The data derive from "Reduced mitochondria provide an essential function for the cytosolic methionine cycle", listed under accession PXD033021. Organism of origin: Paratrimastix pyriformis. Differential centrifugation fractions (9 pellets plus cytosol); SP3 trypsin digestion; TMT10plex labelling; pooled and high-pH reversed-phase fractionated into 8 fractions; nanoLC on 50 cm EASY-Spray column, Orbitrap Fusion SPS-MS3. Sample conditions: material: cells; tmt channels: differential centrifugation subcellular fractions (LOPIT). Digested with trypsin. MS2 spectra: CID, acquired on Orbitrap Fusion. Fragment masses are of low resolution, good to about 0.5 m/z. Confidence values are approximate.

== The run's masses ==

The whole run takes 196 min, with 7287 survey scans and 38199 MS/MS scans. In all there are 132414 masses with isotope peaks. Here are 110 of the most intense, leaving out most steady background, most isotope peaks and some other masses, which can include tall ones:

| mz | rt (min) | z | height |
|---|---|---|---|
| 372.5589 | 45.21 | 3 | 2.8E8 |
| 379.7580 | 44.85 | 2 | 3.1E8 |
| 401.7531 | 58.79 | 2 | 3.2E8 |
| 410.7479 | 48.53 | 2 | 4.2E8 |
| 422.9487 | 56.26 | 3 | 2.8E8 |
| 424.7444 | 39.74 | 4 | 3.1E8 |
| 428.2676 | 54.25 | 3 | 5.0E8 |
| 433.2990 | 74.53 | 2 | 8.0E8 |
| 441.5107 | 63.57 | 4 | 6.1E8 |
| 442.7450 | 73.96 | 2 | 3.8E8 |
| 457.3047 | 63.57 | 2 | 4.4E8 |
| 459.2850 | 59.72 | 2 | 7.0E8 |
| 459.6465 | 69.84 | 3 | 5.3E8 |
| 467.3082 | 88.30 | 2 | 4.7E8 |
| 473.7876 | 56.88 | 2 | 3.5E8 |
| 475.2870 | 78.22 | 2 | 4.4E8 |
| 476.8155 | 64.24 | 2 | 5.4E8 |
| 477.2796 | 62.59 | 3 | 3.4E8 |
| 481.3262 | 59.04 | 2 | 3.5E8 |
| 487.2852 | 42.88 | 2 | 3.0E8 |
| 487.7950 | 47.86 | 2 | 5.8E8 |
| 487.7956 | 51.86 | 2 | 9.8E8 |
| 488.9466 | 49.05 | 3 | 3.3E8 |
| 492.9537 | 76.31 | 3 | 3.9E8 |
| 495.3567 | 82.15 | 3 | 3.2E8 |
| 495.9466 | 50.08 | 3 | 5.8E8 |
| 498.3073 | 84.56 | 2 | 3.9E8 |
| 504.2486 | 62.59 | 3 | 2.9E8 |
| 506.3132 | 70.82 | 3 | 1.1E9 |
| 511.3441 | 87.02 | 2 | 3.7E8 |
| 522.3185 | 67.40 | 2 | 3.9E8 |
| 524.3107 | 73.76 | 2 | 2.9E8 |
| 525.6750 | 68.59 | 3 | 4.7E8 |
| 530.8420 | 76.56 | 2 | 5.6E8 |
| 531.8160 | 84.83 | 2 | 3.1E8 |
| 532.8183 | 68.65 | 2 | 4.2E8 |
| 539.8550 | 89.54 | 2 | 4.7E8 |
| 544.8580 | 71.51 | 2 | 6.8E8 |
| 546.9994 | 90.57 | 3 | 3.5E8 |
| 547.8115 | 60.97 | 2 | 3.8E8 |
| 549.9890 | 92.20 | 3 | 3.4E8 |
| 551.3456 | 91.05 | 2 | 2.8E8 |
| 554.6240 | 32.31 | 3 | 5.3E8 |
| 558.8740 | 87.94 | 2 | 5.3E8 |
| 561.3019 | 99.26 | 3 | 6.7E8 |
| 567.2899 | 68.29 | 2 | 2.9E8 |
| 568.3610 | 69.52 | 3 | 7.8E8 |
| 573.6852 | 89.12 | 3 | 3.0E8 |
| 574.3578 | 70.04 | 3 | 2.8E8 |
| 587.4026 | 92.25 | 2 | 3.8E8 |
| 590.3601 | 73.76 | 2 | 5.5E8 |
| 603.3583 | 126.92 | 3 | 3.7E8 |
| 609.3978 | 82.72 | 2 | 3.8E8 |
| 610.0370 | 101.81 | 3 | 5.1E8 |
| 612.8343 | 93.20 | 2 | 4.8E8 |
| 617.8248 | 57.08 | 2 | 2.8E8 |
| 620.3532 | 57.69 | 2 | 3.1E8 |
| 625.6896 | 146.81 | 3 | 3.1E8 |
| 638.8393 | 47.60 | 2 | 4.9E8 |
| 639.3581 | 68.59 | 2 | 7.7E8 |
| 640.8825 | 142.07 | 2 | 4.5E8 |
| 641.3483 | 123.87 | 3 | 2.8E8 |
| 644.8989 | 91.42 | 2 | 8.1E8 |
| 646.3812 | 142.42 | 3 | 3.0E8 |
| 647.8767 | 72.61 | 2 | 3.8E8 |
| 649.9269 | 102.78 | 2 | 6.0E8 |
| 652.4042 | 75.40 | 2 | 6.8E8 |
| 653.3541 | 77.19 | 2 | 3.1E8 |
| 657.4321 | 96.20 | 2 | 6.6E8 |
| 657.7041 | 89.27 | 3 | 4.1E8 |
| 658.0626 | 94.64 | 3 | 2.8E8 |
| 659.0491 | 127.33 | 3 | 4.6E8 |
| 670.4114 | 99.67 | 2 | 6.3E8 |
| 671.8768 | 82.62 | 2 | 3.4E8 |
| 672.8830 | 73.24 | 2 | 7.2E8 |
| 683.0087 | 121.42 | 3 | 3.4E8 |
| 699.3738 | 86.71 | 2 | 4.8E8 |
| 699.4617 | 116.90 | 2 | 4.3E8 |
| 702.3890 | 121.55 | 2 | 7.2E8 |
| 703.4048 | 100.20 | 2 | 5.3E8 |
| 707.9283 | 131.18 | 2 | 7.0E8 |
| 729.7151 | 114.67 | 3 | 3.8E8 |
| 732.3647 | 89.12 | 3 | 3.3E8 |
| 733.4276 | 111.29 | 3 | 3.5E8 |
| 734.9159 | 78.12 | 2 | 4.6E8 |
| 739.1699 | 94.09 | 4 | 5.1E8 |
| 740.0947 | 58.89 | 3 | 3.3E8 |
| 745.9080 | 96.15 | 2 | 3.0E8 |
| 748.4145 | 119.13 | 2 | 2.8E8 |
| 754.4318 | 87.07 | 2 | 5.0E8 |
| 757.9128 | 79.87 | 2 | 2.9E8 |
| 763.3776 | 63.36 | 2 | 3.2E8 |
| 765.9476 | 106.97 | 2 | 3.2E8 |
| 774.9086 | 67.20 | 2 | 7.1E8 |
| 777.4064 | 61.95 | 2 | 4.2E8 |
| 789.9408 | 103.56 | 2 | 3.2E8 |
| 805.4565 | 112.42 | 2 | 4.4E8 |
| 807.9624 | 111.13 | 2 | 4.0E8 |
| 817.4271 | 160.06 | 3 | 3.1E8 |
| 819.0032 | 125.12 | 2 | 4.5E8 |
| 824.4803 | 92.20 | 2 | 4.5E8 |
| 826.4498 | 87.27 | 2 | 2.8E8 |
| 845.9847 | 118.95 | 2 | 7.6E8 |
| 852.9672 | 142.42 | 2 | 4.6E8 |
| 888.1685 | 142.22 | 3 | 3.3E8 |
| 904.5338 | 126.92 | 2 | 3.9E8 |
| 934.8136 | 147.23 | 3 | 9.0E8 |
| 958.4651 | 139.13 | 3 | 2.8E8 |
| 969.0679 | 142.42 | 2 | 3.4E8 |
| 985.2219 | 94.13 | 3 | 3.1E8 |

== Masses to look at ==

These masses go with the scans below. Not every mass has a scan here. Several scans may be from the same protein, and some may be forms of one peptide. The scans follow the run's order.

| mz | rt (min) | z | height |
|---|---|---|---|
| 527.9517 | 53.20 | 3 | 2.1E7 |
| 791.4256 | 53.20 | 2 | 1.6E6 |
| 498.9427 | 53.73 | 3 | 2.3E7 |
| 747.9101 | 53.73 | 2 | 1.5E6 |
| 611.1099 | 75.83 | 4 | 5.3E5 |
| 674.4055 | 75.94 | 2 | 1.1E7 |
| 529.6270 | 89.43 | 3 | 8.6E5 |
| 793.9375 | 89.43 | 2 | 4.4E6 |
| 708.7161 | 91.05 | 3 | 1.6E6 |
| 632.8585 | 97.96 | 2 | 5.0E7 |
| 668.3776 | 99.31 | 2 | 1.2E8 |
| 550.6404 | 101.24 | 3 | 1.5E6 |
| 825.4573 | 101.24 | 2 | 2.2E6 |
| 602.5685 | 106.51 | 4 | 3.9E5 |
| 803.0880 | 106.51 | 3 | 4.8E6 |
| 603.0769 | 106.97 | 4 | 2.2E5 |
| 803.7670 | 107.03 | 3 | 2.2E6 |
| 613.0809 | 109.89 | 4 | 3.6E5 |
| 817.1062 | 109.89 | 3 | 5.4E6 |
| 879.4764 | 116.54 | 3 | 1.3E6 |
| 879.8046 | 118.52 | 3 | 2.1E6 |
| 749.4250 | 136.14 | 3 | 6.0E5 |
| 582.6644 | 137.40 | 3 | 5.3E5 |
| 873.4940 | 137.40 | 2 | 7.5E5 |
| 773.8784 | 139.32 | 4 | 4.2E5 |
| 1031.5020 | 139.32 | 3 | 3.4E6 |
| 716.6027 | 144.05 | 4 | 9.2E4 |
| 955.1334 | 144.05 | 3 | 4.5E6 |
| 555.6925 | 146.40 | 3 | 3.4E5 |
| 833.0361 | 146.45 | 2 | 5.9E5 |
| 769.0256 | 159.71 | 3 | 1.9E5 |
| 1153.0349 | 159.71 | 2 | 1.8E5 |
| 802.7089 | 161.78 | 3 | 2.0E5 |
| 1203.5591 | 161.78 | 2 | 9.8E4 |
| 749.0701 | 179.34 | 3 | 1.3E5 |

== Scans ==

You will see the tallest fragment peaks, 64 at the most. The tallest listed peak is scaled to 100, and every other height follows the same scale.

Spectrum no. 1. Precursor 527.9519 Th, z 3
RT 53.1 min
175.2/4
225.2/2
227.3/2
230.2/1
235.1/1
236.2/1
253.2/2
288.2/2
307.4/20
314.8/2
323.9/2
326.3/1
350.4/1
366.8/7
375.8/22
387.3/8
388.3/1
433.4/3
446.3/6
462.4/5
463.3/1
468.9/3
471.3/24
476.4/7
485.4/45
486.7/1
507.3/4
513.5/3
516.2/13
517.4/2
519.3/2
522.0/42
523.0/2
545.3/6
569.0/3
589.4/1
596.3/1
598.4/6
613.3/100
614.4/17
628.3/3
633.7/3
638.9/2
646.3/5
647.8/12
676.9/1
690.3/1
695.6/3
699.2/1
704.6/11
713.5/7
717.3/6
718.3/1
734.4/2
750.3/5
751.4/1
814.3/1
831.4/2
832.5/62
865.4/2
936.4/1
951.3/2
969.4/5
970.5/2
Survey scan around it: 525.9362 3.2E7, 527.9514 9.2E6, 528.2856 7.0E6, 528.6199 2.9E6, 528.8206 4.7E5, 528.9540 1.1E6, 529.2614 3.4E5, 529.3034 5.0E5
Assignments: 175.2 = y1, 288.2 = y2, 307.4 = y5++, 375.8 = y6++, 387.3 = y3, 388.3 = y3 13C, 433.4 = y7++, 446.3 = b2, 468.9 = y8++, 485.4 = b7++, 516.2 = y4, 519.3 = y9++, 522.0 = precursor-H2O+++, 545.3 = b3, 569.0 = y10++, 598.4 = b9++, 613.3 = y5, 614.4 = y5 13C, 628.3 = b4-H2O, 646.3 = b4, 647.8 = b10++, 704.6 = b11++, 717.3 = b5, 718.3 = b5 13C, 750.3 = y6, 751.4 = y6 13C, 832.5 = b6, 865.4 = y7, 969.4 = b7, 970.5 = b7 13C
Candidates: {"(tmt)-SEVTADHPEVIR": "99%"}
Protein: Cobalamin synthesis protein P47K (PAPYR_6463, A0ABQ8UME8)

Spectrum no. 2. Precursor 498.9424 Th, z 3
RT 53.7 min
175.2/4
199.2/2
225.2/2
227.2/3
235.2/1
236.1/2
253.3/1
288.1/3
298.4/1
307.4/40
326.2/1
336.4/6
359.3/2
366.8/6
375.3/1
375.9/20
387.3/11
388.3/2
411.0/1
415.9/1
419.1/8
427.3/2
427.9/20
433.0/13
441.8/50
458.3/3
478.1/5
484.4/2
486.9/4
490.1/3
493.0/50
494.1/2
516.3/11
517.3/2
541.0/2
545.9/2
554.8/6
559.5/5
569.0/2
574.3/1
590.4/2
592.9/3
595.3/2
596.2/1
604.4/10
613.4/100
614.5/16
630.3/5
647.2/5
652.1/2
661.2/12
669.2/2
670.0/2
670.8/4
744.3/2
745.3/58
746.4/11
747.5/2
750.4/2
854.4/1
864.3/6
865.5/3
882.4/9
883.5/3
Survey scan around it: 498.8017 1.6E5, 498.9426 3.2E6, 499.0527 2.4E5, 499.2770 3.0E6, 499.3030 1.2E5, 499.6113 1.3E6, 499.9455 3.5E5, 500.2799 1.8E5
Compared with scan 1, this peptide measures about 87.03 Da lighter. The peaks in common include that scan's y1, y2, y3, y4, y5, y5++, y6 and y6++. Shifted by that mass: that scan's b3 to 458.3 (b2 here), b4 to 559.5 (b3 here), b5 to 630.3 (b4 here), b6 to 745.3 (b5 here), b7 to 882.4 (b6 here).
Assignments: 175.2 = y1, 288.1 = y2, 307.4 = y5++, 375.9 = y6++, 387.3 = y3, 388.3 = y3 13C, 433.0 = b6-H2O++ or y7++, 441.8 = b6++, 458.3 = b2, 493.0 = precursor-H2O+++, 516.3 = y4, 517.3 = y4 13C, 554.8 = b8++, 559.5 = b3, 604.4 = b9++, 613.4 = y5, 614.5 = y5 13C, 630.3 = b4, 661.2 = b10++, 745.3 = b5, 746.4 = b5 13C, 750.4 = y6, 882.4 = b6, 883.5 = b6 13C
Candidates: {"(tmt)-EVTADHPEVIR": "99%"}
Protein: Cobalamin synthesis protein P47K (PAPYR_6463, A0ABQ8UME8)

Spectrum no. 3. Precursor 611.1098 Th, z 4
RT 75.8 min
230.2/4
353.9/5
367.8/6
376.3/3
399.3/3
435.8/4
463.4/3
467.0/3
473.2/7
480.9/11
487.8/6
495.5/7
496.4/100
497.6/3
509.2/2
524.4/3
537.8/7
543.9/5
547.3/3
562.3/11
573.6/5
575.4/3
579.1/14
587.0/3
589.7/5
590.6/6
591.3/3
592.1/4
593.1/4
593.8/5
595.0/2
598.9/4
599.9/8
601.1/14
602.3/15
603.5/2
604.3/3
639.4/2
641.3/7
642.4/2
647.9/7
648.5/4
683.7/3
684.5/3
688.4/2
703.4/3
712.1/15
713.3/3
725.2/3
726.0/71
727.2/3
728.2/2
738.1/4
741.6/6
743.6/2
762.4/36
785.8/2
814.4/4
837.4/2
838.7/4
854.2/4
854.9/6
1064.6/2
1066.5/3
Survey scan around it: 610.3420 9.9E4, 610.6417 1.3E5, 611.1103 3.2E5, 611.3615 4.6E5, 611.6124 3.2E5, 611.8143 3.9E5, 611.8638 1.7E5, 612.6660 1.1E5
Assignments: 376.3 = y1, 473.2 = y2, 480.9 = b4++, 496.4 = y7++, 562.3 = b5++, 601.1 = b11+++ or y9-NH3++, 641.3 = y4, 642.4 = y4 13C, 726.0 = b8++
Candidates: {"(tmt)-K(tmt)FPEYTPEPPRPAPK(tmt)": "99%"}
Protein: Cilia-and flagella-associated protein 96 (PAPYR_1457, A0ABQ8URP6)

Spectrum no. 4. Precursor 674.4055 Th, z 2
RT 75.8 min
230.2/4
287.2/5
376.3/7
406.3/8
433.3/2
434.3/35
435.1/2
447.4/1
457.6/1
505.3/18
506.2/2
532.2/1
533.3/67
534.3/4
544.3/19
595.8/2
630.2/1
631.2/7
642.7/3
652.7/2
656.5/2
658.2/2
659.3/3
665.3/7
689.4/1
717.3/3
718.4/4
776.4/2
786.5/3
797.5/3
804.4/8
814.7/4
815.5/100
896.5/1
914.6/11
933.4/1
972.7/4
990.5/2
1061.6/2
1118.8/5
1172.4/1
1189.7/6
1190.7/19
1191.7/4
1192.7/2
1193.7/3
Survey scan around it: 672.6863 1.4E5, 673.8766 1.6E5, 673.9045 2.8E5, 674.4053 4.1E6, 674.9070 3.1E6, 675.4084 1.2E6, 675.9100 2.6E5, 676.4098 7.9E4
Assignments: 287.2 = b1, 376.3 = y1, 406.3 = a2, 434.3 = b2, 435.1 = b2 13C, 505.3 = a3, 533.3 = b3, 534.3 = b3 13C, 544.3 = y3, 631.2 = y4, 665.3 = precursor-H2O++, 717.3 = b5, 718.4 = y5, 776.4 = a6, 786.5 = b6-H2O, 797.5 = y6-H2O, 804.4 = b6, 815.5 = y6, 896.5 = y7-H2O, 914.6 = y7, 1061.6 = y8
Candidates: {"(tmt)-GFVPSSPAK(tmt)": "99%"}
Protein: Cilia-and flagella-associated protein 96 (PAPYR_1457, A0ABQ8URP6)

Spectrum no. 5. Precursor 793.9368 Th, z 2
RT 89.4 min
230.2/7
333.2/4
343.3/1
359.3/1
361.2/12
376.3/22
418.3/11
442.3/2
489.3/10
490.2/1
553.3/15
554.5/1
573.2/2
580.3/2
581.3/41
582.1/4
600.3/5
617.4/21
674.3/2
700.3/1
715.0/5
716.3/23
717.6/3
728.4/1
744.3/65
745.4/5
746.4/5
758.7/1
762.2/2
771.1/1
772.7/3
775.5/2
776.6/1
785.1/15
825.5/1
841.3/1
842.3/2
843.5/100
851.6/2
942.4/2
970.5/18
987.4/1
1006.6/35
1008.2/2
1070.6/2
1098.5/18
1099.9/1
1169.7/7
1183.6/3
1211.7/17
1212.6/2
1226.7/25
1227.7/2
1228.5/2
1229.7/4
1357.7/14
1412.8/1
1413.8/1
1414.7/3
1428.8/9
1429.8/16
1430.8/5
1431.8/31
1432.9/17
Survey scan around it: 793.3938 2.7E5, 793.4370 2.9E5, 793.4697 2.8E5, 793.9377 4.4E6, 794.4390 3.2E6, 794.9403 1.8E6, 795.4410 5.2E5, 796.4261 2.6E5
Assignments: 333.2 = a1, 361.2 = b1, 376.3 = y1, 418.3 = b2, 489.3 = y2, 490.2 = y2 13C, 553.3 = a3, 581.3 = b3, 582.1 = b3 13C, 600.3 = y3-NH3, 617.4 = y3, 716.3 = a4, 728.4 = y4-H2O, 744.3 = b4, 745.4 = b4 13C, 785.1 = precursor-H2O++, 825.5 = y5-H2O, 843.5 = y5, 970.5 = b6, 1006.6 = y6, 1070.6 = a7, 1098.5 = b7, 1169.7 = y7, 1183.6 = a8, 1211.7 = b8, 1212.6 = b8 13C, 1226.7 = y8, 1227.7 = y8 13C
Candidates: {"(tmt)-MGYYPEQIK(tmt)": "99%"}
Protein: Cobalamin synthesis protein P47K (PAPYR_6463, A0ABQ8UME8)

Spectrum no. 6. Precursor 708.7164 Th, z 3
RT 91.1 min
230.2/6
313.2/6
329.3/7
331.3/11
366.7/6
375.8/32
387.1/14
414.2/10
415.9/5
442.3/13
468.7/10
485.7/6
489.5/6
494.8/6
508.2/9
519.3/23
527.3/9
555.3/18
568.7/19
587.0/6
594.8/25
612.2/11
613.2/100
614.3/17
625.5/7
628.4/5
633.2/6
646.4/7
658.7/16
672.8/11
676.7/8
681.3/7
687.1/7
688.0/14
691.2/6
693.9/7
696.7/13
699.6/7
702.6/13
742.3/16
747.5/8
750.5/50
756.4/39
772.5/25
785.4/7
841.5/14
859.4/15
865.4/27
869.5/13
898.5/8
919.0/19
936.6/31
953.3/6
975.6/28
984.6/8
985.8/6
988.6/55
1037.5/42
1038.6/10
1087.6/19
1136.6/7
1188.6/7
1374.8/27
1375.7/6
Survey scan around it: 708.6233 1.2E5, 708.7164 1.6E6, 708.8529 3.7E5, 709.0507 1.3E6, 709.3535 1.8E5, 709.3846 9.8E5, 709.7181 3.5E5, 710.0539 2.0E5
Compared with scan 1, this peptide measures about 542.29 Da heavier. Recurring here: that scan's y3, y5, y6, y6++, y7, y8++, y9++ and y10++. Moved by the same mass, divided by the ion's charge: scan 1's b2 to 988.6 (b7 here), b3 to 1087.6 (b8 here), b4 to 1188.6 (b9 here), b6 to 1374.8 (b11 here), b7++ to 756.4 (b12++ here).
Assignments: 329.3 = b1, 375.8 = y6++, 387.1 = y3, 414.2 = a2, 442.3 = b2, 468.7 = y8++, 519.3 = y9++, 527.3 = a3, 555.3 = b3, 568.7 = y10++, 594.8 = b9++, 612.2 = b4, 613.2 = y5, 614.3 = y5 13C, 633.2 = y11++, 676.7 = y12++, 688.0 = b11++, 750.5 = y6, 756.4 = b12++, 772.5 = b5, 785.4 = y14++, 841.5 = b6-H2O, 859.4 = b6, 865.4 = y7, 869.5 = b14++, 898.5 = y16++, 919.0 = b15++, 936.6 = y8, 975.6 = b16++, 988.6 = b7, 1037.5 = y9, 1038.6 = y9 13C, 1087.6 = b8, 1136.6 = y10, 1188.6 = b9, 1374.8 = b11, 1375.7 = b11 13C
Candidates: {"(tmt)-VILGC(cam)SEVTADHPEVIR": "99%"}
Protein: Cobalamin synthesis protein P47K (PAPYR_6463, A0ABQ8UME8)

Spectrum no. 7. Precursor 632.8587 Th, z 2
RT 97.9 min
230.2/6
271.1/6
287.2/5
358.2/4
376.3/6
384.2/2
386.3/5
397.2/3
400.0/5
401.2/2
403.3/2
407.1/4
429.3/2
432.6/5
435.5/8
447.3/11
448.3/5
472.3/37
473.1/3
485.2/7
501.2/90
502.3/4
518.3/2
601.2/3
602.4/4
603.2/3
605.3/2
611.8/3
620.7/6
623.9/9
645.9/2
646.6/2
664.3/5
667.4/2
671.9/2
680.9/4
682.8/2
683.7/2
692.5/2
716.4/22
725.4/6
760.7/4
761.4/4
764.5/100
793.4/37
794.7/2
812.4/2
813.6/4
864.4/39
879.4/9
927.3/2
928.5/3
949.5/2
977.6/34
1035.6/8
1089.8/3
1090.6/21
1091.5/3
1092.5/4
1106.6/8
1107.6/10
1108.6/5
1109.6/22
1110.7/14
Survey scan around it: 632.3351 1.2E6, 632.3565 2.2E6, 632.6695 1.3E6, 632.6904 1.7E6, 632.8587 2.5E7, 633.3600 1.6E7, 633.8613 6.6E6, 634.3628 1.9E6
Assignments: 271.1 = y2-NH3, 287.2 = b1, 358.2 = a2, 386.3 = b2, 472.3 = y4, 473.1 = y4 13C, 501.2 = b3, 502.3 = b3 13C, 623.9 = precursor-H2O++, 664.3 = b4, 764.5 = y6, 793.4 = b5, 864.4 = b6, 879.4 = y7, 949.5 = a7, 977.6 = b7, 1090.6 = b8, 1091.5 = b8 13C
Candidates: {"(tmt)-GVDYEAILR": "99%"}
Protein: Cobalamin synthesis protein P47K (PAPYR_6463, A0ABQ8UME8)

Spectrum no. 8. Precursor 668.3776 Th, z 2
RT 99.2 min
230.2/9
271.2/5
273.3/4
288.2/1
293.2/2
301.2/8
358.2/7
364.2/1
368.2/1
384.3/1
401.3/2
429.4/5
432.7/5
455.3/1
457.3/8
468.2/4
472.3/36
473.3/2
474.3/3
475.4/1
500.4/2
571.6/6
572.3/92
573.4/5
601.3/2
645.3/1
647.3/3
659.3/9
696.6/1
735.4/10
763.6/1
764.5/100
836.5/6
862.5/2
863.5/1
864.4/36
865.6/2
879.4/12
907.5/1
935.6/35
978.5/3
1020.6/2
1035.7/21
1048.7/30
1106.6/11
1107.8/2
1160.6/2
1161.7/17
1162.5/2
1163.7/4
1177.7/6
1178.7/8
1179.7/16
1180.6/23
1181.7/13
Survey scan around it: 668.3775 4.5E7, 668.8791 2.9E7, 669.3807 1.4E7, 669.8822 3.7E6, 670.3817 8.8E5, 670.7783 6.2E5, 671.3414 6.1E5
Against scan 7, the neutral mass is about 71.04 Da heavier. Recurring here: that scan's y4, y6 and y7. Moved by the same mass: scan 7's b1 to 358.2 (b2 here), b2 to 457.3 (b3 here), b3 to 572.3 (b4 here), b4 to 735.4 (b5 here), b5 to 864.4 (b6 here).
Assignments: 271.2 = y2-NH3, 273.3 = a1, 288.2 = y2, 301.2 = b1, 358.2 = b2, 401.3 = y3, 429.4 = a3, 457.3 = b3, 472.3 = y4, 473.3 = y4 13C, 572.3 = b4, 573.4 = b4 13C, 659.3 = precursor-H2O++, 735.4 = b5, 764.5 = y6, 836.5 = a6, 864.4 = b6, 879.4 = y7, 935.6 = b7, 978.5 = y8, 1020.6 = a8, 1035.7 = y9, 1048.7 = b8, 1161.7 = b9, 1162.5 = b9 13C
Candidates: {"(tmt)-AGVDYEAILR": "99%"}
Protein: Cobalamin synthesis protein P47K (PAPYR_6463, A0ABQ8UME8)

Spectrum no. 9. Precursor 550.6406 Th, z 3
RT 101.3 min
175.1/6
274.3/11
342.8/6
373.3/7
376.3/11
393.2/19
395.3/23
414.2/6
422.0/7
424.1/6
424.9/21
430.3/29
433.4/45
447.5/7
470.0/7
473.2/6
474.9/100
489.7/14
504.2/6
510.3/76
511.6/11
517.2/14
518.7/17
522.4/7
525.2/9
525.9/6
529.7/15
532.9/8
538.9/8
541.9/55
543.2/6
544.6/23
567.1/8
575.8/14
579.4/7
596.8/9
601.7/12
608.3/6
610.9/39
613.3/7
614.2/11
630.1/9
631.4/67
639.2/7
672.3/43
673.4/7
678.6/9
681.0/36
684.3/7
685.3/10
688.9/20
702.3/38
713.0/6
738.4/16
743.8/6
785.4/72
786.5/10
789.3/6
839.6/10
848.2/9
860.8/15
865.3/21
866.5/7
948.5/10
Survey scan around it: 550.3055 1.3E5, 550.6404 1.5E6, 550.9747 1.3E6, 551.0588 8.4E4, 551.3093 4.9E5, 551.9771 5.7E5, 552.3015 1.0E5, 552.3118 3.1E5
Assignments: 175.1 = y1, 274.3 = y2, 373.3 = y3, 393.2 = b5++, 414.2 = b2, 424.1 = y8-H2O++, 430.3 = y4, 433.4 = y8++, 474.9 = b6++, 489.7 = y9++, 510.3 = b7++, 517.2 = y5, 525.2 = b3-H2O, 543.2 = b3, 544.6 = precursor-H2O+++, 601.7 = b9-H2O++, 610.9 = b9++, 613.3 = y6-H2O, 614.2 = y6-NH3, 631.4 = y6, 672.3 = b4, 673.4 = b4 13C, 684.3 = y7-H2O, 685.3 = y7-NH3, 688.9 = b11++, 702.3 = y7, 738.4 = b12++, 785.4 = b5, 786.5 = b5 13C, 865.3 = y8, 866.5 = y8 13C, 948.5 = b6
Candidates: {"(tmt)-LAEEIYANSGVVR": "99%"}
Protein: Cleavage stimulation factor 50 kDa subunit (PAPYR_5772, A0ABQ8UK13)

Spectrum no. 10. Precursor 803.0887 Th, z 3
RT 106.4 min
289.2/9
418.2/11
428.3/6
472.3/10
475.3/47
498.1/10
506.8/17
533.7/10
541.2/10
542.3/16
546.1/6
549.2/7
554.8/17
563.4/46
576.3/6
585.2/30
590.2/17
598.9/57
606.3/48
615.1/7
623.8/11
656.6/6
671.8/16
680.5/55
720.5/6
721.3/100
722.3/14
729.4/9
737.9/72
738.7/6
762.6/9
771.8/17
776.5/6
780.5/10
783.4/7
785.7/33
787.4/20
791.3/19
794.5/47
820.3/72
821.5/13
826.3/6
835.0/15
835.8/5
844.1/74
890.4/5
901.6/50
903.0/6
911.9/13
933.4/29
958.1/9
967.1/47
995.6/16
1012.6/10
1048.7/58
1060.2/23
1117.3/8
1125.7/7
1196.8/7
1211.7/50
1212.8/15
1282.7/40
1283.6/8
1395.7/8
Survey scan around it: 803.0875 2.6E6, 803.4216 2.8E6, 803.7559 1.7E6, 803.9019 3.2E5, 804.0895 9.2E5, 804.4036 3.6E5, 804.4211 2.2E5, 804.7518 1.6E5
Assignments: 289.2 = y2, 418.2 = y3, 475.3 = y4, 506.8 = b7++, 563.4 = b8++, 585.2 = b3, 598.9 = b9++, 606.3 = y5, 680.5 = b10++, 721.3 = y6, 722.3 = y6 13C, 729.4 = b11-NH3++ or b11-H2O++, 737.9 = b11++, 762.6 = y13++, 783.4 = b5, 785.7 = b12-H2O++, 794.5 = b12++, 820.3 = y7, 821.5 = y7 13C, 835.0 = b13-H2O++, 844.1 = b13++, 901.6 = b14++, 903.0 = y16-H2O++, 911.9 = y16++, 933.4 = y8, 958.1 = b15-H2O++, 967.1 = b15++, 995.6 = b16++ or b7-NH3, 1012.6 = b7, 1060.2 = b17++, 1117.3 = b18++, 1125.7 = b8, 1196.8 = b9, 1211.7 = y10, 1212.8 = y10 13C, 1282.7 = y11, 1283.6 = y11 13C, 1395.7 = y12
Candidates: {"INK(tmt)PTTQIAYDLVDMGENR": "99%"}
Protein: Cobalamin synthesis protein P47K (PAPYR_6463, A0ABQ8UME8)

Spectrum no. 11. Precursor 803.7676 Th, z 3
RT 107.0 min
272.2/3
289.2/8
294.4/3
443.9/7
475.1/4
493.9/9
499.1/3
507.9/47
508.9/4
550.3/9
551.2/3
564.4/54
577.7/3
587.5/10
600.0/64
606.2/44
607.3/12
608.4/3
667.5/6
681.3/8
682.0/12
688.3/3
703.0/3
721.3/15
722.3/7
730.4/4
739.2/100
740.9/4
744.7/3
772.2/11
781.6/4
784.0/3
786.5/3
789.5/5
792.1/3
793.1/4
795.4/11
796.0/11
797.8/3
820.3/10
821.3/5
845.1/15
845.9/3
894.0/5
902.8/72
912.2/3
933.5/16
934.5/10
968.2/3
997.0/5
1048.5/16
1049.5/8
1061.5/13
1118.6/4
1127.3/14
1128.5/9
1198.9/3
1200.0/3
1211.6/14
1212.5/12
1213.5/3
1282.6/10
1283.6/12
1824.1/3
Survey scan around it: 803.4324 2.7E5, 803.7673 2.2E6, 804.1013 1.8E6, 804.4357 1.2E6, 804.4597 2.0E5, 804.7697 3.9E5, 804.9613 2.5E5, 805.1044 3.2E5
Relative to scan 10, this peptide measures about 2.04 Da heavier. Recurring here: that scan's y4, y5, y6, y7, y8, y10, y11 and y16++.
Assignments: 272.2 = y2-NH3, 289.2 = y2, 294.4 = b1++, 443.9 = b4++, 475.1 = y4, 507.9 = b5++, 564.4 = b6++, 587.5 = b1, 600.0 = b7++, 606.2 = y5, 607.3 = y5 13C, 667.5 = b2-NH3, 681.3 = b8++, 721.3 = y6, 722.3 = y6 13C, 739.2 = b9++, 786.5 = b10-H2O++, 795.4 = b10++, 797.8 = precursor-H2O+++, 820.3 = y7, 821.3 = y7 13C, 845.1 = b11++, 902.8 = b12++, 912.2 = y16++, 933.5 = y8, 934.5 = y8 13C, 968.2 = b13++, 997.0 = b14++, 1048.5 = y9, 1049.5 = y9 13C, 1061.5 = b15++, 1118.6 = b16++, 1198.9 = b7, 1211.6 = y10, 1212.5 = y10 13C, 1282.6 = y11
Candidates: {"(tmt)-K(tmt)PTTQIAYDLVDMGENR": "99%"}
Protein: Cobalamin synthesis protein P47K (PAPYR_6463, A0ABQ8UME8)

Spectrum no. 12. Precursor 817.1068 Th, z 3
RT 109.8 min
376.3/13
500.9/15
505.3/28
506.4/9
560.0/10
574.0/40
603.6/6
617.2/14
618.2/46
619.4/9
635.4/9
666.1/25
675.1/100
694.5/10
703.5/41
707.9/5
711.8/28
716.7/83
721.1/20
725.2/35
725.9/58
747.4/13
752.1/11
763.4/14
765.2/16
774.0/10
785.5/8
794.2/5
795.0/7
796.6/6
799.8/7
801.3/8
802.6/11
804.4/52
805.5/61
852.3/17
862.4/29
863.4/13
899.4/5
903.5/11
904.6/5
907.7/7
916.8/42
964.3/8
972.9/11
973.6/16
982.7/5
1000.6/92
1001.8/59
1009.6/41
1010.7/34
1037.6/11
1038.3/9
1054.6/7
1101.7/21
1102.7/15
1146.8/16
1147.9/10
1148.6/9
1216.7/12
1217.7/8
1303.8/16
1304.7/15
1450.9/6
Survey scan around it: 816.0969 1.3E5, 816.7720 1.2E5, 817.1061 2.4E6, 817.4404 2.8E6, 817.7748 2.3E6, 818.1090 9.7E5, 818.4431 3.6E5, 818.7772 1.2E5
Assignments: 376.3 = y1, 500.9 = y7++, 505.3 = y2, 574.0 = b7++, 617.2 = b8++ or b3-H2O, 618.2 = y3, 635.4 = b3, 666.1 = b9-H2O++, 675.1 = b9++, 703.5 = y16+++, 711.8 = y11-H2O++, 721.1 = y11++, 725.2 = b10++, 747.4 = y4, 763.4 = b4, 765.2 = b11-H2O++, 774.0 = b11++, 785.5 = y12-H2O++, 804.4 = y5, 852.3 = b13++, 862.4 = b5, 863.4 = b5 13C, 903.5 = y6, 904.6 = y6 13C, 907.7 = b14-H2O++, 916.8 = b14++, 972.9 = y15++ or b15++, 982.7 = y7-H2O, 1000.6 = y7, 1001.8 = y7 13C, 1009.6 = b6, 1037.6 = b16++, 1101.7 = y8, 1102.7 = y8 13C, 1146.8 = b7, 1147.9 = b7 13C, 1216.7 = y9, 1217.7 = y9 13C, 1303.8 = y10, 1304.7 = y10 13C
Candidates: {"(tmt)-LYEQVFHSDTPVGEIEK(tmt)": "99%"}
Protein: rRNA-processing protein FYV7 (PAPYR_10340, A0ABQ8UAB2)

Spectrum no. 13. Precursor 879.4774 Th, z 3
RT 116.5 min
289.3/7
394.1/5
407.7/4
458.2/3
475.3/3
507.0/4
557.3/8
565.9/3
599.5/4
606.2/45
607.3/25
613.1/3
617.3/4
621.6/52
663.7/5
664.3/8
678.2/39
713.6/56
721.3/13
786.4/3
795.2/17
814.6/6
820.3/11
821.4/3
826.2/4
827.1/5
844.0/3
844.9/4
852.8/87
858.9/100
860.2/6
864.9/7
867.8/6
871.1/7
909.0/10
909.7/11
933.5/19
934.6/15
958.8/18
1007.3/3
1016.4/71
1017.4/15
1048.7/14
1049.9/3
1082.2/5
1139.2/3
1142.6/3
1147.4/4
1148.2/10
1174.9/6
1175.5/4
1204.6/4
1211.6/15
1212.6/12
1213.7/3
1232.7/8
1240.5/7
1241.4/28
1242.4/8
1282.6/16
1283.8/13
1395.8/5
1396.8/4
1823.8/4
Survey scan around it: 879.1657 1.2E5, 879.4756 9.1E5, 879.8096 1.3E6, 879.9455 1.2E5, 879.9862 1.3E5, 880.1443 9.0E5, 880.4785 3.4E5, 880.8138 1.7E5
Compared with scan 10, the neutral mass is about 229.17 Da heavier. The peaks in common include that scan's y4, y5, y6, y7, y8, y10, y11 and y12. Shifted by that mass, divided by the ion's charge: that scan's b3 to 814.6, b7++ to 621.6, b8++ to 678.2, b9++ to 713.6, b10++ to 795.2.
Assignments: 289.3 = y2, 407.7 = b3++, 458.2 = y4-NH3, 475.3 = y4, 507.0 = b5++, 557.3 = b6++, 606.2 = y5, 621.6 = b7++, 678.2 = b8++, 713.6 = b9++, 721.3 = y6, 795.2 = b10++, 814.6 = b3, 820.3 = y7, 821.4 = y7 13C, 852.8 = b11++, 909.0 = b12++, 933.5 = y8, 934.6 = y8 13C, 958.8 = b13++, 1007.3 = b14-H2O++, 1016.4 = b14++, 1048.7 = y9, 1049.9 = y9 13C, 1174.9 = b17++, 1211.6 = y10, 1212.6 = y10 13C, 1282.6 = y11, 1283.8 = y11 13C, 1395.8 = y12, 1396.8 = y12 13C
Candidates: {"(tmt)-INK(tmt)PTTQIAYDLVDMGENR": "99%"}
Protein: Cobalamin synthesis protein P47K (PAPYR_6463, A0ABQ8UME8)

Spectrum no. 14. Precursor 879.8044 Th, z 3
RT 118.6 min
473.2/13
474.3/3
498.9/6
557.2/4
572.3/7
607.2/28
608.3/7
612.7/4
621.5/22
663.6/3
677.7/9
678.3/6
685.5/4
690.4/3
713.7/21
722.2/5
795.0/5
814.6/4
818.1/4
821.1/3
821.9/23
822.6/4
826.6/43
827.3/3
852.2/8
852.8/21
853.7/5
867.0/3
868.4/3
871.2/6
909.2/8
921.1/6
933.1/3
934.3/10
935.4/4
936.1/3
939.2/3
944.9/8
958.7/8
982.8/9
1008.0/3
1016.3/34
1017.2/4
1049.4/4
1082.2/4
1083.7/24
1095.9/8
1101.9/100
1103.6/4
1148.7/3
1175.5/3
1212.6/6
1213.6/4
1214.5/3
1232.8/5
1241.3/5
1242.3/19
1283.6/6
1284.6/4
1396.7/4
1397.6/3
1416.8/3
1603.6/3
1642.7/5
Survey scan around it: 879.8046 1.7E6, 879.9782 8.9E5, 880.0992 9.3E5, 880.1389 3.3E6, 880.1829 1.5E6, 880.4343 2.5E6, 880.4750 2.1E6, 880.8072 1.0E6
Compared with scan 13, this peptide measures about 0.98 Da heavier. Shared peaks include that scan's b3, b7++, b9++, b10++, b11++, b12++, b13++ and b14++.
Assignments: 607.2 = y5, 608.3 = y5 13C, 621.5 = b7++, 713.7 = b9++, 795.0 = b10++, 814.6 = b3, 852.8 = b11++, 909.2 = b12++, 934.3 = y8, 935.4 = y8 13C, 958.7 = b13++, 1016.3 = b14++, 1049.4 = y9, 1212.6 = y10, 1213.6 = y10 13C, 1283.6 = y11, 1284.6 = y11 13C, 1396.7 = y12, 1397.6 = y12 13C
Candidates: {"(tmt)-INK(tmt)PTTQIAYDLVDMGEN(deam)R": "85%"}
Protein: Cobalamin synthesis protein P47K (PAPYR_6463, A0ABQ8UME8)

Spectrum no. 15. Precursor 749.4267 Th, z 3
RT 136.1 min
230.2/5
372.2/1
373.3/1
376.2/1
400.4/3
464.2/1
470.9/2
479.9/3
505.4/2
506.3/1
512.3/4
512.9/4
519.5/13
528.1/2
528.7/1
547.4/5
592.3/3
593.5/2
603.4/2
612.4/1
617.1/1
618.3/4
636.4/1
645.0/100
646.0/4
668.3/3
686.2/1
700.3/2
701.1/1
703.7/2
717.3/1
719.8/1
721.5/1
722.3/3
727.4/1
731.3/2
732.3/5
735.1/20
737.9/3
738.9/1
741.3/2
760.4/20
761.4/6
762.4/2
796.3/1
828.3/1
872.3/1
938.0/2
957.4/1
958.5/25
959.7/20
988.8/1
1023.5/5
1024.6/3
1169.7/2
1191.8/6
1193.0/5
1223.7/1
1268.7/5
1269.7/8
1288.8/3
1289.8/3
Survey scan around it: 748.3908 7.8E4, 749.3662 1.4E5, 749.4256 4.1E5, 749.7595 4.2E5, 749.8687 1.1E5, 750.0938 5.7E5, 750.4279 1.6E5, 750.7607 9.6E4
Assignments: 512.3 = y9++, 519.5 = b9-H2O++, 592.3 = b4, 603.4 = b11-H2O++, 645.0 = y12++, 735.1 = y14-H2O++, 760.4 = b6, 761.4 = b6 13C, 958.5 = b8, 1023.5 = y9, 1024.6 = y9 13C, 1191.8 = y11, 1193.0 = y11 13C, 1288.8 = y12, 1289.8 = y12 13C
Candidates: {"(tmt)-GGFTPAPTPPAPPVLLMTPR": "90%"}
Protein: Uncharacterized protein (PAPYR_10376, A0ABQ8U645)

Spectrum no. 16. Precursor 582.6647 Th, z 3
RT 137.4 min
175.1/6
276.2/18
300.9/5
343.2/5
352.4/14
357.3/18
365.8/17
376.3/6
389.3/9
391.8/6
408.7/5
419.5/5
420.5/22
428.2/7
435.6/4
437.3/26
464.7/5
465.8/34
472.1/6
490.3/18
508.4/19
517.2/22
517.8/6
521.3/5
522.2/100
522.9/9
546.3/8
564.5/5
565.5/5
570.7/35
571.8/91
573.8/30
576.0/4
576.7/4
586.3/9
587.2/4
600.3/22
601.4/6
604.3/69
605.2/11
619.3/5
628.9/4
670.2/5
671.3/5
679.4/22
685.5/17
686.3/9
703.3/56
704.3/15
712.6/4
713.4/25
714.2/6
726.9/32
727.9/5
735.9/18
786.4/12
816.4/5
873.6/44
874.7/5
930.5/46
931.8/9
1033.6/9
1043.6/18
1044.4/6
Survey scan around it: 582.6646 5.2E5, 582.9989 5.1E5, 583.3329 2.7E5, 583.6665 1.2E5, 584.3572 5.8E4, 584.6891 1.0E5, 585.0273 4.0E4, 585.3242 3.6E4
Assignments: 175.1 = y1, 276.2 = y2, 343.2 = b1, 352.4 = y6++, 357.3 = b4++, 389.3 = y3, 408.7 = y7++, 437.3 = y8++, 465.8 = b6++, 490.3 = y4, 508.4 = y9-H2O++, 517.2 = y9++, 522.2 = b7++, 571.8 = b8++, 573.8 = y10++, 586.3 = y5-H2O, 600.3 = b3, 601.4 = b3 13C, 604.3 = y5, 605.2 = y5 13C, 679.4 = b10++, 685.5 = a4 or y6-H2O, 703.3 = y6, 704.3 = y6 13C, 713.4 = b4, 714.2 = b4 13C, 726.9 = b11-H2O++, 735.9 = b11++, 786.4 = b12++, 816.4 = y7, 873.6 = y8 or b5, 930.5 = b6, 1033.6 = y9, 1043.6 = b7
Candidates: {"(tmt)-IEQLC(cam)GLVNTLTR": "99%"}
Protein: Uncharacterized protein (PAPYR_10376, A0ABQ8U645)

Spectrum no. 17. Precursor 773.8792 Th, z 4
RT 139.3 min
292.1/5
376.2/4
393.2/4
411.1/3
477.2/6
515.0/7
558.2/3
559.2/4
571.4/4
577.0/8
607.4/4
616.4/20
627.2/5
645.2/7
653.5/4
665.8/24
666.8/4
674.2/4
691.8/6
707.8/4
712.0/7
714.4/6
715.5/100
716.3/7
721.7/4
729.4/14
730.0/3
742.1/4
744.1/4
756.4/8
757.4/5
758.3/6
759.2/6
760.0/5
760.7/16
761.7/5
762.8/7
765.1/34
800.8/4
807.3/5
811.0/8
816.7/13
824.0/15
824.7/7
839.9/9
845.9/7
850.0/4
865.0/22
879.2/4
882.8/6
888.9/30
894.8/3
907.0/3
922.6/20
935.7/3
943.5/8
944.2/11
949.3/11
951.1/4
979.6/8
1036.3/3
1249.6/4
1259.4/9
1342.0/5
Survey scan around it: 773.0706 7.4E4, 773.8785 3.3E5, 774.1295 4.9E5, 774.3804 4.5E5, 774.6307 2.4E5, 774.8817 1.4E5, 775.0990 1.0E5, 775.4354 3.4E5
Assignments: 393.2 = y3-H2O, 411.1 = y3, 558.2 = y4, 616.4 = b7++, 627.2 = y5-H2O, 645.2 = y5, 665.8 = b8++, 715.5 = b9++, 865.0 = b11++, 922.6 = b12++, 951.1 = b13++, 979.6 = b14++, 1249.6 = y11
Candidates: {"(tmt)-EAEK(tmt)EADVVIWDGGNNDFSFYQT": "99%"}
Protein: Cobalamin synthesis protein P47K (PAPYR_6463, A0ABQ8UME8)

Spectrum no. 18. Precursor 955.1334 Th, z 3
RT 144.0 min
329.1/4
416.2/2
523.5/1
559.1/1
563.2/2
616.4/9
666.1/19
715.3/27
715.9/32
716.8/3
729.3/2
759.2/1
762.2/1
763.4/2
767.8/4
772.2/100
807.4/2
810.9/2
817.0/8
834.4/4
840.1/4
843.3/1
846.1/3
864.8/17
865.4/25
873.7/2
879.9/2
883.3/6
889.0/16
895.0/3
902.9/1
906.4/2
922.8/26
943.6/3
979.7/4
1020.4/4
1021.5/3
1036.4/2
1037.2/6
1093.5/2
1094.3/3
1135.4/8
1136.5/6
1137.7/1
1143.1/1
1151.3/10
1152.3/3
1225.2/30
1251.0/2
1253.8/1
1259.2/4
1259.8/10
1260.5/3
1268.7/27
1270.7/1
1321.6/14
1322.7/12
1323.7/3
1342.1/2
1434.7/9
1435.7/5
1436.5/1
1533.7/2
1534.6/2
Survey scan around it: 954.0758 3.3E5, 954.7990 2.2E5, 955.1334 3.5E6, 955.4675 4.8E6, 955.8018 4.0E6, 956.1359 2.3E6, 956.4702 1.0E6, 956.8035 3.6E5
Relative to scan 17, this peptide measures about 229.11 Da lighter. Recurring here: scan 17's b7++, b8++, b9++, b11++, b12++ and b14++. Moved by the same mass: scan 17's y4 to 329.1 (y2 here), y5 to 416.2 (y3 here), y11 to 1020.4 (y9 here).
Assignments: 329.1 = y2, 416.2 = y3, 616.4 = b7++, 666.1 = b8++, 715.9 = b9++, 772.2 = b10++, 865.4 = b11++, 922.8 = b12++, 979.7 = b14++, 1020.4 = y9, 1021.5 = y9 13C, 1135.4 = y10, 1136.5 = y10 13C, 1151.3 = b17++, 1259.2 = b19-H2O++, 1321.6 = y11, 1322.7 = y11 13C, 1342.1 = b20++, 1434.7 = y12, 1435.7 = y12 13C
Candidates: {"(tmt)-EAEK(tmt)EADVVIWDGGNNDFSFY": "99%"}
Protein: Cobalamin synthesis protein P47K (PAPYR_6463, A0ABQ8UME8)

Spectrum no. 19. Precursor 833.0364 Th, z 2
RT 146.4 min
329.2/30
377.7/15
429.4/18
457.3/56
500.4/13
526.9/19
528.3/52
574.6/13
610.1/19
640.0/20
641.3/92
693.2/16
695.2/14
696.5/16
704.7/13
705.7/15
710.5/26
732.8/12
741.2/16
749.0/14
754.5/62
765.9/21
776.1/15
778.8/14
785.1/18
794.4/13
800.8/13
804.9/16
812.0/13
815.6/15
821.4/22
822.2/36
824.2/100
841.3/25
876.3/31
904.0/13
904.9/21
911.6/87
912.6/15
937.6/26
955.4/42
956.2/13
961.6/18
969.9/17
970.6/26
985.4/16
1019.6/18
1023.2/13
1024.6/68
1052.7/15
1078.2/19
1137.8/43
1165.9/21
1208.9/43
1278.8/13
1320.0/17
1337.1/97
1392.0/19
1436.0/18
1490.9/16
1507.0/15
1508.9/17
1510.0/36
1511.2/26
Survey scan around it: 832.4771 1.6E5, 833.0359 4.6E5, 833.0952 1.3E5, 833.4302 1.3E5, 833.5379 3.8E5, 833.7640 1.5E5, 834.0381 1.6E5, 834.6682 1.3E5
Assignments: 329.2 = b1, 429.4 = a2, 457.3 = b2, 500.4 = y4 or a3, 528.3 = b3, 641.3 = b4, 710.5 = y6, 754.5 = b5, 824.2 = precursor-H2O++, 911.6 = y8, 912.6 = y8 13C, 937.6 = b7-H2O, 955.4 = b7, 956.2 = b7 13C, 1024.6 = y9, 1052.7 = b8, 1137.8 = y10, 1165.9 = b9, 1208.9 = y11, 1278.8 = b10, 1337.1 = y12, 1392.0 = b11, 1490.9 = b12
Candidates: {"(tmt)-VQALISNPLLLVR": "99%"}
Protein: HECT-type E3 ubiquitin transferase (PAPYR_6390, A0ABQ8UFD8)

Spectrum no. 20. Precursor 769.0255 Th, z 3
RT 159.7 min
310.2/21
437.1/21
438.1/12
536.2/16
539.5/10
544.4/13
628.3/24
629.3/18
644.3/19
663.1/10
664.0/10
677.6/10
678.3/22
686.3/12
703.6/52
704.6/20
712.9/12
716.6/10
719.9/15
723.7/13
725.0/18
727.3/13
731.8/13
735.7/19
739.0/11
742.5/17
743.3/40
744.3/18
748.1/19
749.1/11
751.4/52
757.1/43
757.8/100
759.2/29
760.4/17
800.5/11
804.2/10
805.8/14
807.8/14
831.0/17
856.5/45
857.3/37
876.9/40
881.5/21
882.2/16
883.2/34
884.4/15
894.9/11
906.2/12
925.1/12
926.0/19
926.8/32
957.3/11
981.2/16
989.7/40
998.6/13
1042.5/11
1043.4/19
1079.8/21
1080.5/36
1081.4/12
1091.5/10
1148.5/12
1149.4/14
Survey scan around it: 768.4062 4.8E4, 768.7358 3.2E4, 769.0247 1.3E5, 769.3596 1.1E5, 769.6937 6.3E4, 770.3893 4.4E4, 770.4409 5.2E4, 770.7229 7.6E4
Assignments: 310.2 = y2, 544.4 = y4, 644.3 = b4, 743.3 = b5, 744.3 = b5 13C, 807.8 = b13++, 856.5 = b6, 881.5 = b14++, 925.1 = b15++, 989.7 = b16-H2O++, 998.6 = b16++, 1042.5 = b7, 1080.5 = b17++, 1091.5 = y9, 1148.5 = y10
Candidates: {"(tmt)-EADVVIWDGGNNDFSFYQ": "90%"}
Protein: Cobalamin synthesis protein P47K (PAPYR_6463, A0ABQ8UME8)

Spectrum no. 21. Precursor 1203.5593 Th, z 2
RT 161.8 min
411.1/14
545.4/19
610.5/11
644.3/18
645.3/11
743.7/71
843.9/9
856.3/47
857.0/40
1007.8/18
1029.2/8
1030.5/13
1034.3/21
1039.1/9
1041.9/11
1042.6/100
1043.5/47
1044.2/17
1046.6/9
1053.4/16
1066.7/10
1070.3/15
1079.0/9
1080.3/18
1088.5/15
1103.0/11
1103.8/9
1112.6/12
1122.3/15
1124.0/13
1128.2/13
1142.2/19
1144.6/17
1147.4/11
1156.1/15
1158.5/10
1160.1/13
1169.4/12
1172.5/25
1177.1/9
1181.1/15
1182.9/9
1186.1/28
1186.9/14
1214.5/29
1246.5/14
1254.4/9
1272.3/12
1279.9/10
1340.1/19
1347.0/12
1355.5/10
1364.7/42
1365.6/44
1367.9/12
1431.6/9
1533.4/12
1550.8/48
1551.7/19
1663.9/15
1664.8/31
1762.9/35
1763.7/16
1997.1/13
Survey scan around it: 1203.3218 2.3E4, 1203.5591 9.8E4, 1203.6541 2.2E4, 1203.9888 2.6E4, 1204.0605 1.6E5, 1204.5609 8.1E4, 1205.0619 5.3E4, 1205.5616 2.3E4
Relative to scan 20, this peptide measures about 101.05 Da heavier. Shared peaks include that scan's b4, b5, b6 and b7. Shifted by that mass: that scan's y2 to 411.1 (y3 here).
Assignments: 411.1 = y3, 545.4 = b3, 644.3 = b4, 743.7 = b5, 856.3 = b6, 1042.6 = b7, 1043.5 = b7 13C, 1214.5 = b9, 1364.7 = y12, 1365.6 = y12 13C, 1550.8 = y13, 1551.7 = y13 13C, 1663.9 = y14, 1762.9 = y15, 1763.7 = y15 13C
Candidates: {"(tmt)-EADVVIWDGGNNDFSFYQT": "90%"}
Protein: Cobalamin synthesis protein P47K (PAPYR_6463, A0ABQ8UME8)

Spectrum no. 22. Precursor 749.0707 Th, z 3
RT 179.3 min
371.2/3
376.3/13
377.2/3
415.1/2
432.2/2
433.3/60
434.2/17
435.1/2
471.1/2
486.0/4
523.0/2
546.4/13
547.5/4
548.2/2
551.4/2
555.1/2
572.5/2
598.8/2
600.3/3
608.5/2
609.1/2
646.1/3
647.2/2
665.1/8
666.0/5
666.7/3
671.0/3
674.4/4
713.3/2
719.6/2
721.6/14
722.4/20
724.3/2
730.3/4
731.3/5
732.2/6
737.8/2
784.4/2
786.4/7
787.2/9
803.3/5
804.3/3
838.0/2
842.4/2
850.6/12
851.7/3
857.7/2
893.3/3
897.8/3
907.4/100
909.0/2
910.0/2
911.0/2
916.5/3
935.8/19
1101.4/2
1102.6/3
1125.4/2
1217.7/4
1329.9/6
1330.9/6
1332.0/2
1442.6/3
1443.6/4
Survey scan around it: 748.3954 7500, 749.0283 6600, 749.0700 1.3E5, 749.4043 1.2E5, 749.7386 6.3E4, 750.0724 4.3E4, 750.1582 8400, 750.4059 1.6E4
Assignments: 376.3 = y1, 377.2 = y1 13C, 433.3 = y2, 434.2 = y2 13C, 546.4 = y3, 547.5 = y3 13C, 551.4 = b7++, 665.1 = b9++, 674.4 = y4, 722.4 = b10++, 850.6 = b12++, 907.4 = b13++, 916.5 = y6, 935.8 = b14++, 1442.6 = b10
Candidates: {"(tmt)-DWDPNLMDIIEQLGK(tmt)": "99%"}
Protein: non-specific serine/threonine protein kinase (PAPYR_1195, A0ABQ8UVB0)

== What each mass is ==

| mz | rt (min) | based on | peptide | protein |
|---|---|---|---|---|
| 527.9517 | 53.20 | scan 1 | (tmt)-SEVTADHPEVIR | Cobalamin synthesis protein P47K (A0ABQ8UME8) |
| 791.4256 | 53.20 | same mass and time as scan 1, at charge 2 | (tmt)-SEVTADHPEVIR | Cobalamin synthesis protein P47K (A0ABQ8UME8) |
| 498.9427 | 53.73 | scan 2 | (tmt)-EVTADHPEVIR | Cobalamin synthesis protein P47K (A0ABQ8UME8) |
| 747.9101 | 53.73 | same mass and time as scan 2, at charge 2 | (tmt)-EVTADHPEVIR | Cobalamin synthesis protein P47K (A0ABQ8UME8) |
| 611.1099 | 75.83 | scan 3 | (tmt)-K(tmt)FPEYTPEPPRPAPK(tmt) | Cilia-and flagella-associated protein 96 (A0ABQ8URP6) |
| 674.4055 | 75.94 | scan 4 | (tmt)-GFVPSSPAK(tmt) | Cilia-and flagella-associated protein 96 (A0ABQ8URP6) |
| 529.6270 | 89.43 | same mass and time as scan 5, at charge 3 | (tmt)-MGYYPEQIK(tmt) | Cobalamin synthesis protein P47K (A0ABQ8UME8) |
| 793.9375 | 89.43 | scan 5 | (tmt)-MGYYPEQIK(tmt) | Cobalamin synthesis protein P47K (A0ABQ8UME8) |
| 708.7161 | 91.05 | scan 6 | (tmt)-VILGC(cam)SEVTADHPEVIR | Cobalamin synthesis protein P47K (A0ABQ8UME8) |
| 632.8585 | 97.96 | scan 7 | (tmt)-GVDYEAILR | Cobalamin synthesis protein P47K (A0ABQ8UME8) |
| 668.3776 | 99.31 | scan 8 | (tmt)-AGVDYEAILR | Cobalamin synthesis protein P47K (A0ABQ8UME8) |
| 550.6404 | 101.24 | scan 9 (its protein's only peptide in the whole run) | (tmt)-LAEEIYANSGVVR | Cleavage stimulation factor 50 kDa subunit (A0ABQ8UK13) (rests on one peptide) |
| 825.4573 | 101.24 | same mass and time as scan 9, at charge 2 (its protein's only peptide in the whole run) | (tmt)-LAEEIYANSGVVR | Cleavage stimulation factor 50 kDa subunit (A0ABQ8UK13) (rests on one peptide) |
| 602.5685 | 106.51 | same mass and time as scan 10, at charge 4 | INK(tmt)PTTQIAYDLVDMGENR | Cobalamin synthesis protein P47K (A0ABQ8UME8) |
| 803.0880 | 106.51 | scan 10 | INK(tmt)PTTQIAYDLVDMGENR | Cobalamin synthesis protein P47K (A0ABQ8UME8) |
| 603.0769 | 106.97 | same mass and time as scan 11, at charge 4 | (tmt)-K(tmt)PTTQIAYDLVDMGENR | Cobalamin synthesis protein P47K (A0ABQ8UME8) |
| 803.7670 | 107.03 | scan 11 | (tmt)-K(tmt)PTTQIAYDLVDMGENR | Cobalamin synthesis protein P47K (A0ABQ8UME8) |
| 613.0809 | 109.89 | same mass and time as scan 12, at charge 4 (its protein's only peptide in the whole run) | (tmt)-LYEQVFHSDTPVGEIEK(tmt) | rRNA-processing protein FYV7 (A0ABQ8UAB2) (rests on one peptide) |
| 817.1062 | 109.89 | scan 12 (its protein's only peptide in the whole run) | (tmt)-LYEQVFHSDTPVGEIEK(tmt) | rRNA-processing protein FYV7 (A0ABQ8UAB2) (rests on one peptide) |
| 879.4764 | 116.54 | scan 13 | (tmt)-INK(tmt)PTTQIAYDLVDMGENR | Cobalamin synthesis protein P47K (A0ABQ8UME8) |
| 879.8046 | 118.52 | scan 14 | (tmt)-INK(tmt)PTTQIAYDLVDMGEN(deam)R | Cobalamin synthesis protein P47K (A0ABQ8UME8) |
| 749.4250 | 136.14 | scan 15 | (tmt)-GGFTPAPTPPAPPVLLMTPR | Uncharacterized protein (A0ABQ8U645) |
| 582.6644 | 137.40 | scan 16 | (tmt)-IEQLC(cam)GLVNTLTR | Uncharacterized protein (A0ABQ8U645) |
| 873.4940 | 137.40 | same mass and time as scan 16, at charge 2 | (tmt)-IEQLC(cam)GLVNTLTR | Uncharacterized protein (A0ABQ8U645) |
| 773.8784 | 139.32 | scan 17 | (tmt)-EAEK(tmt)EADVVIWDGGNNDFSFYQT | Cobalamin synthesis protein P47K (A0ABQ8UME8) |
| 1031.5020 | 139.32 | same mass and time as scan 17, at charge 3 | (tmt)-EAEK(tmt)EADVVIWDGGNNDFSFYQT | Cobalamin synthesis protein P47K (A0ABQ8UME8) |
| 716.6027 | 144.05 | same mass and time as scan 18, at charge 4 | (tmt)-EAEK(tmt)EADVVIWDGGNNDFSFY | Cobalamin synthesis protein P47K (A0ABQ8UME8) |
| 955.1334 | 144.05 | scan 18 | (tmt)-EAEK(tmt)EADVVIWDGGNNDFSFY | Cobalamin synthesis protein P47K (A0ABQ8UME8) |
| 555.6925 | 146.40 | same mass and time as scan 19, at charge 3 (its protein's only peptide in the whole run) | (tmt)-VQALISNPLLLVR | HECT-type E3 ubiquitin transferase (A0ABQ8UFD8) (rests on one peptide) |
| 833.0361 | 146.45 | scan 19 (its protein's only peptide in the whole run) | (tmt)-VQALISNPLLLVR | HECT-type E3 ubiquitin transferase (A0ABQ8UFD8) (rests on one peptide) |
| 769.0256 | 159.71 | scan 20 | (tmt)-EADVVIWDGGNNDFSFYQ | Cobalamin synthesis protein P47K (A0ABQ8UME8) |
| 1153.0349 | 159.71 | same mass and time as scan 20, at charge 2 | (tmt)-EADVVIWDGGNNDFSFYQ | Cobalamin synthesis protein P47K (A0ABQ8UME8) |
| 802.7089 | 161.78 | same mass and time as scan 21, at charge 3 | (tmt)-EADVVIWDGGNNDFSFYQT | Cobalamin synthesis protein P47K (A0ABQ8UME8) |
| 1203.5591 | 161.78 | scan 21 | (tmt)-EADVVIWDGGNNDFSFYQT | Cobalamin synthesis protein P47K (A0ABQ8UME8) |
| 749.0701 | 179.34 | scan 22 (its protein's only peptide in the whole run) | (tmt)-DWDPNLMDIIEQLGK(tmt) | non-specific serine/threonine protein kinase (A0ABQ8UVB0) (rests on one peptide) |

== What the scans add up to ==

- Scans 1, 2, 5, 6, 7, 8, 10, 11, 13, 14, 17, 18, 20 and 21: 12 peptides of Cobalamin synthesis protein P47K (PAPYR_6463, A0ABQ8UME8). These scans cover residues 764-796, 856-872, 935-943 and 971-989 of its 1007 residues.
- Scans 3 and 4: 2 peptides of Cilia-and flagella-associated protein 96 (PAPYR_1457, A0ABQ8URP6). These scans cover residues 147-155 and 250-264 of its 295 residues.
- Scans 15 and 16: 2 peptides of Uncharacterized protein (PAPYR_10376, A0ABQ8U645). These scans cover residues 278-290 and 302-321 of its 519 residues.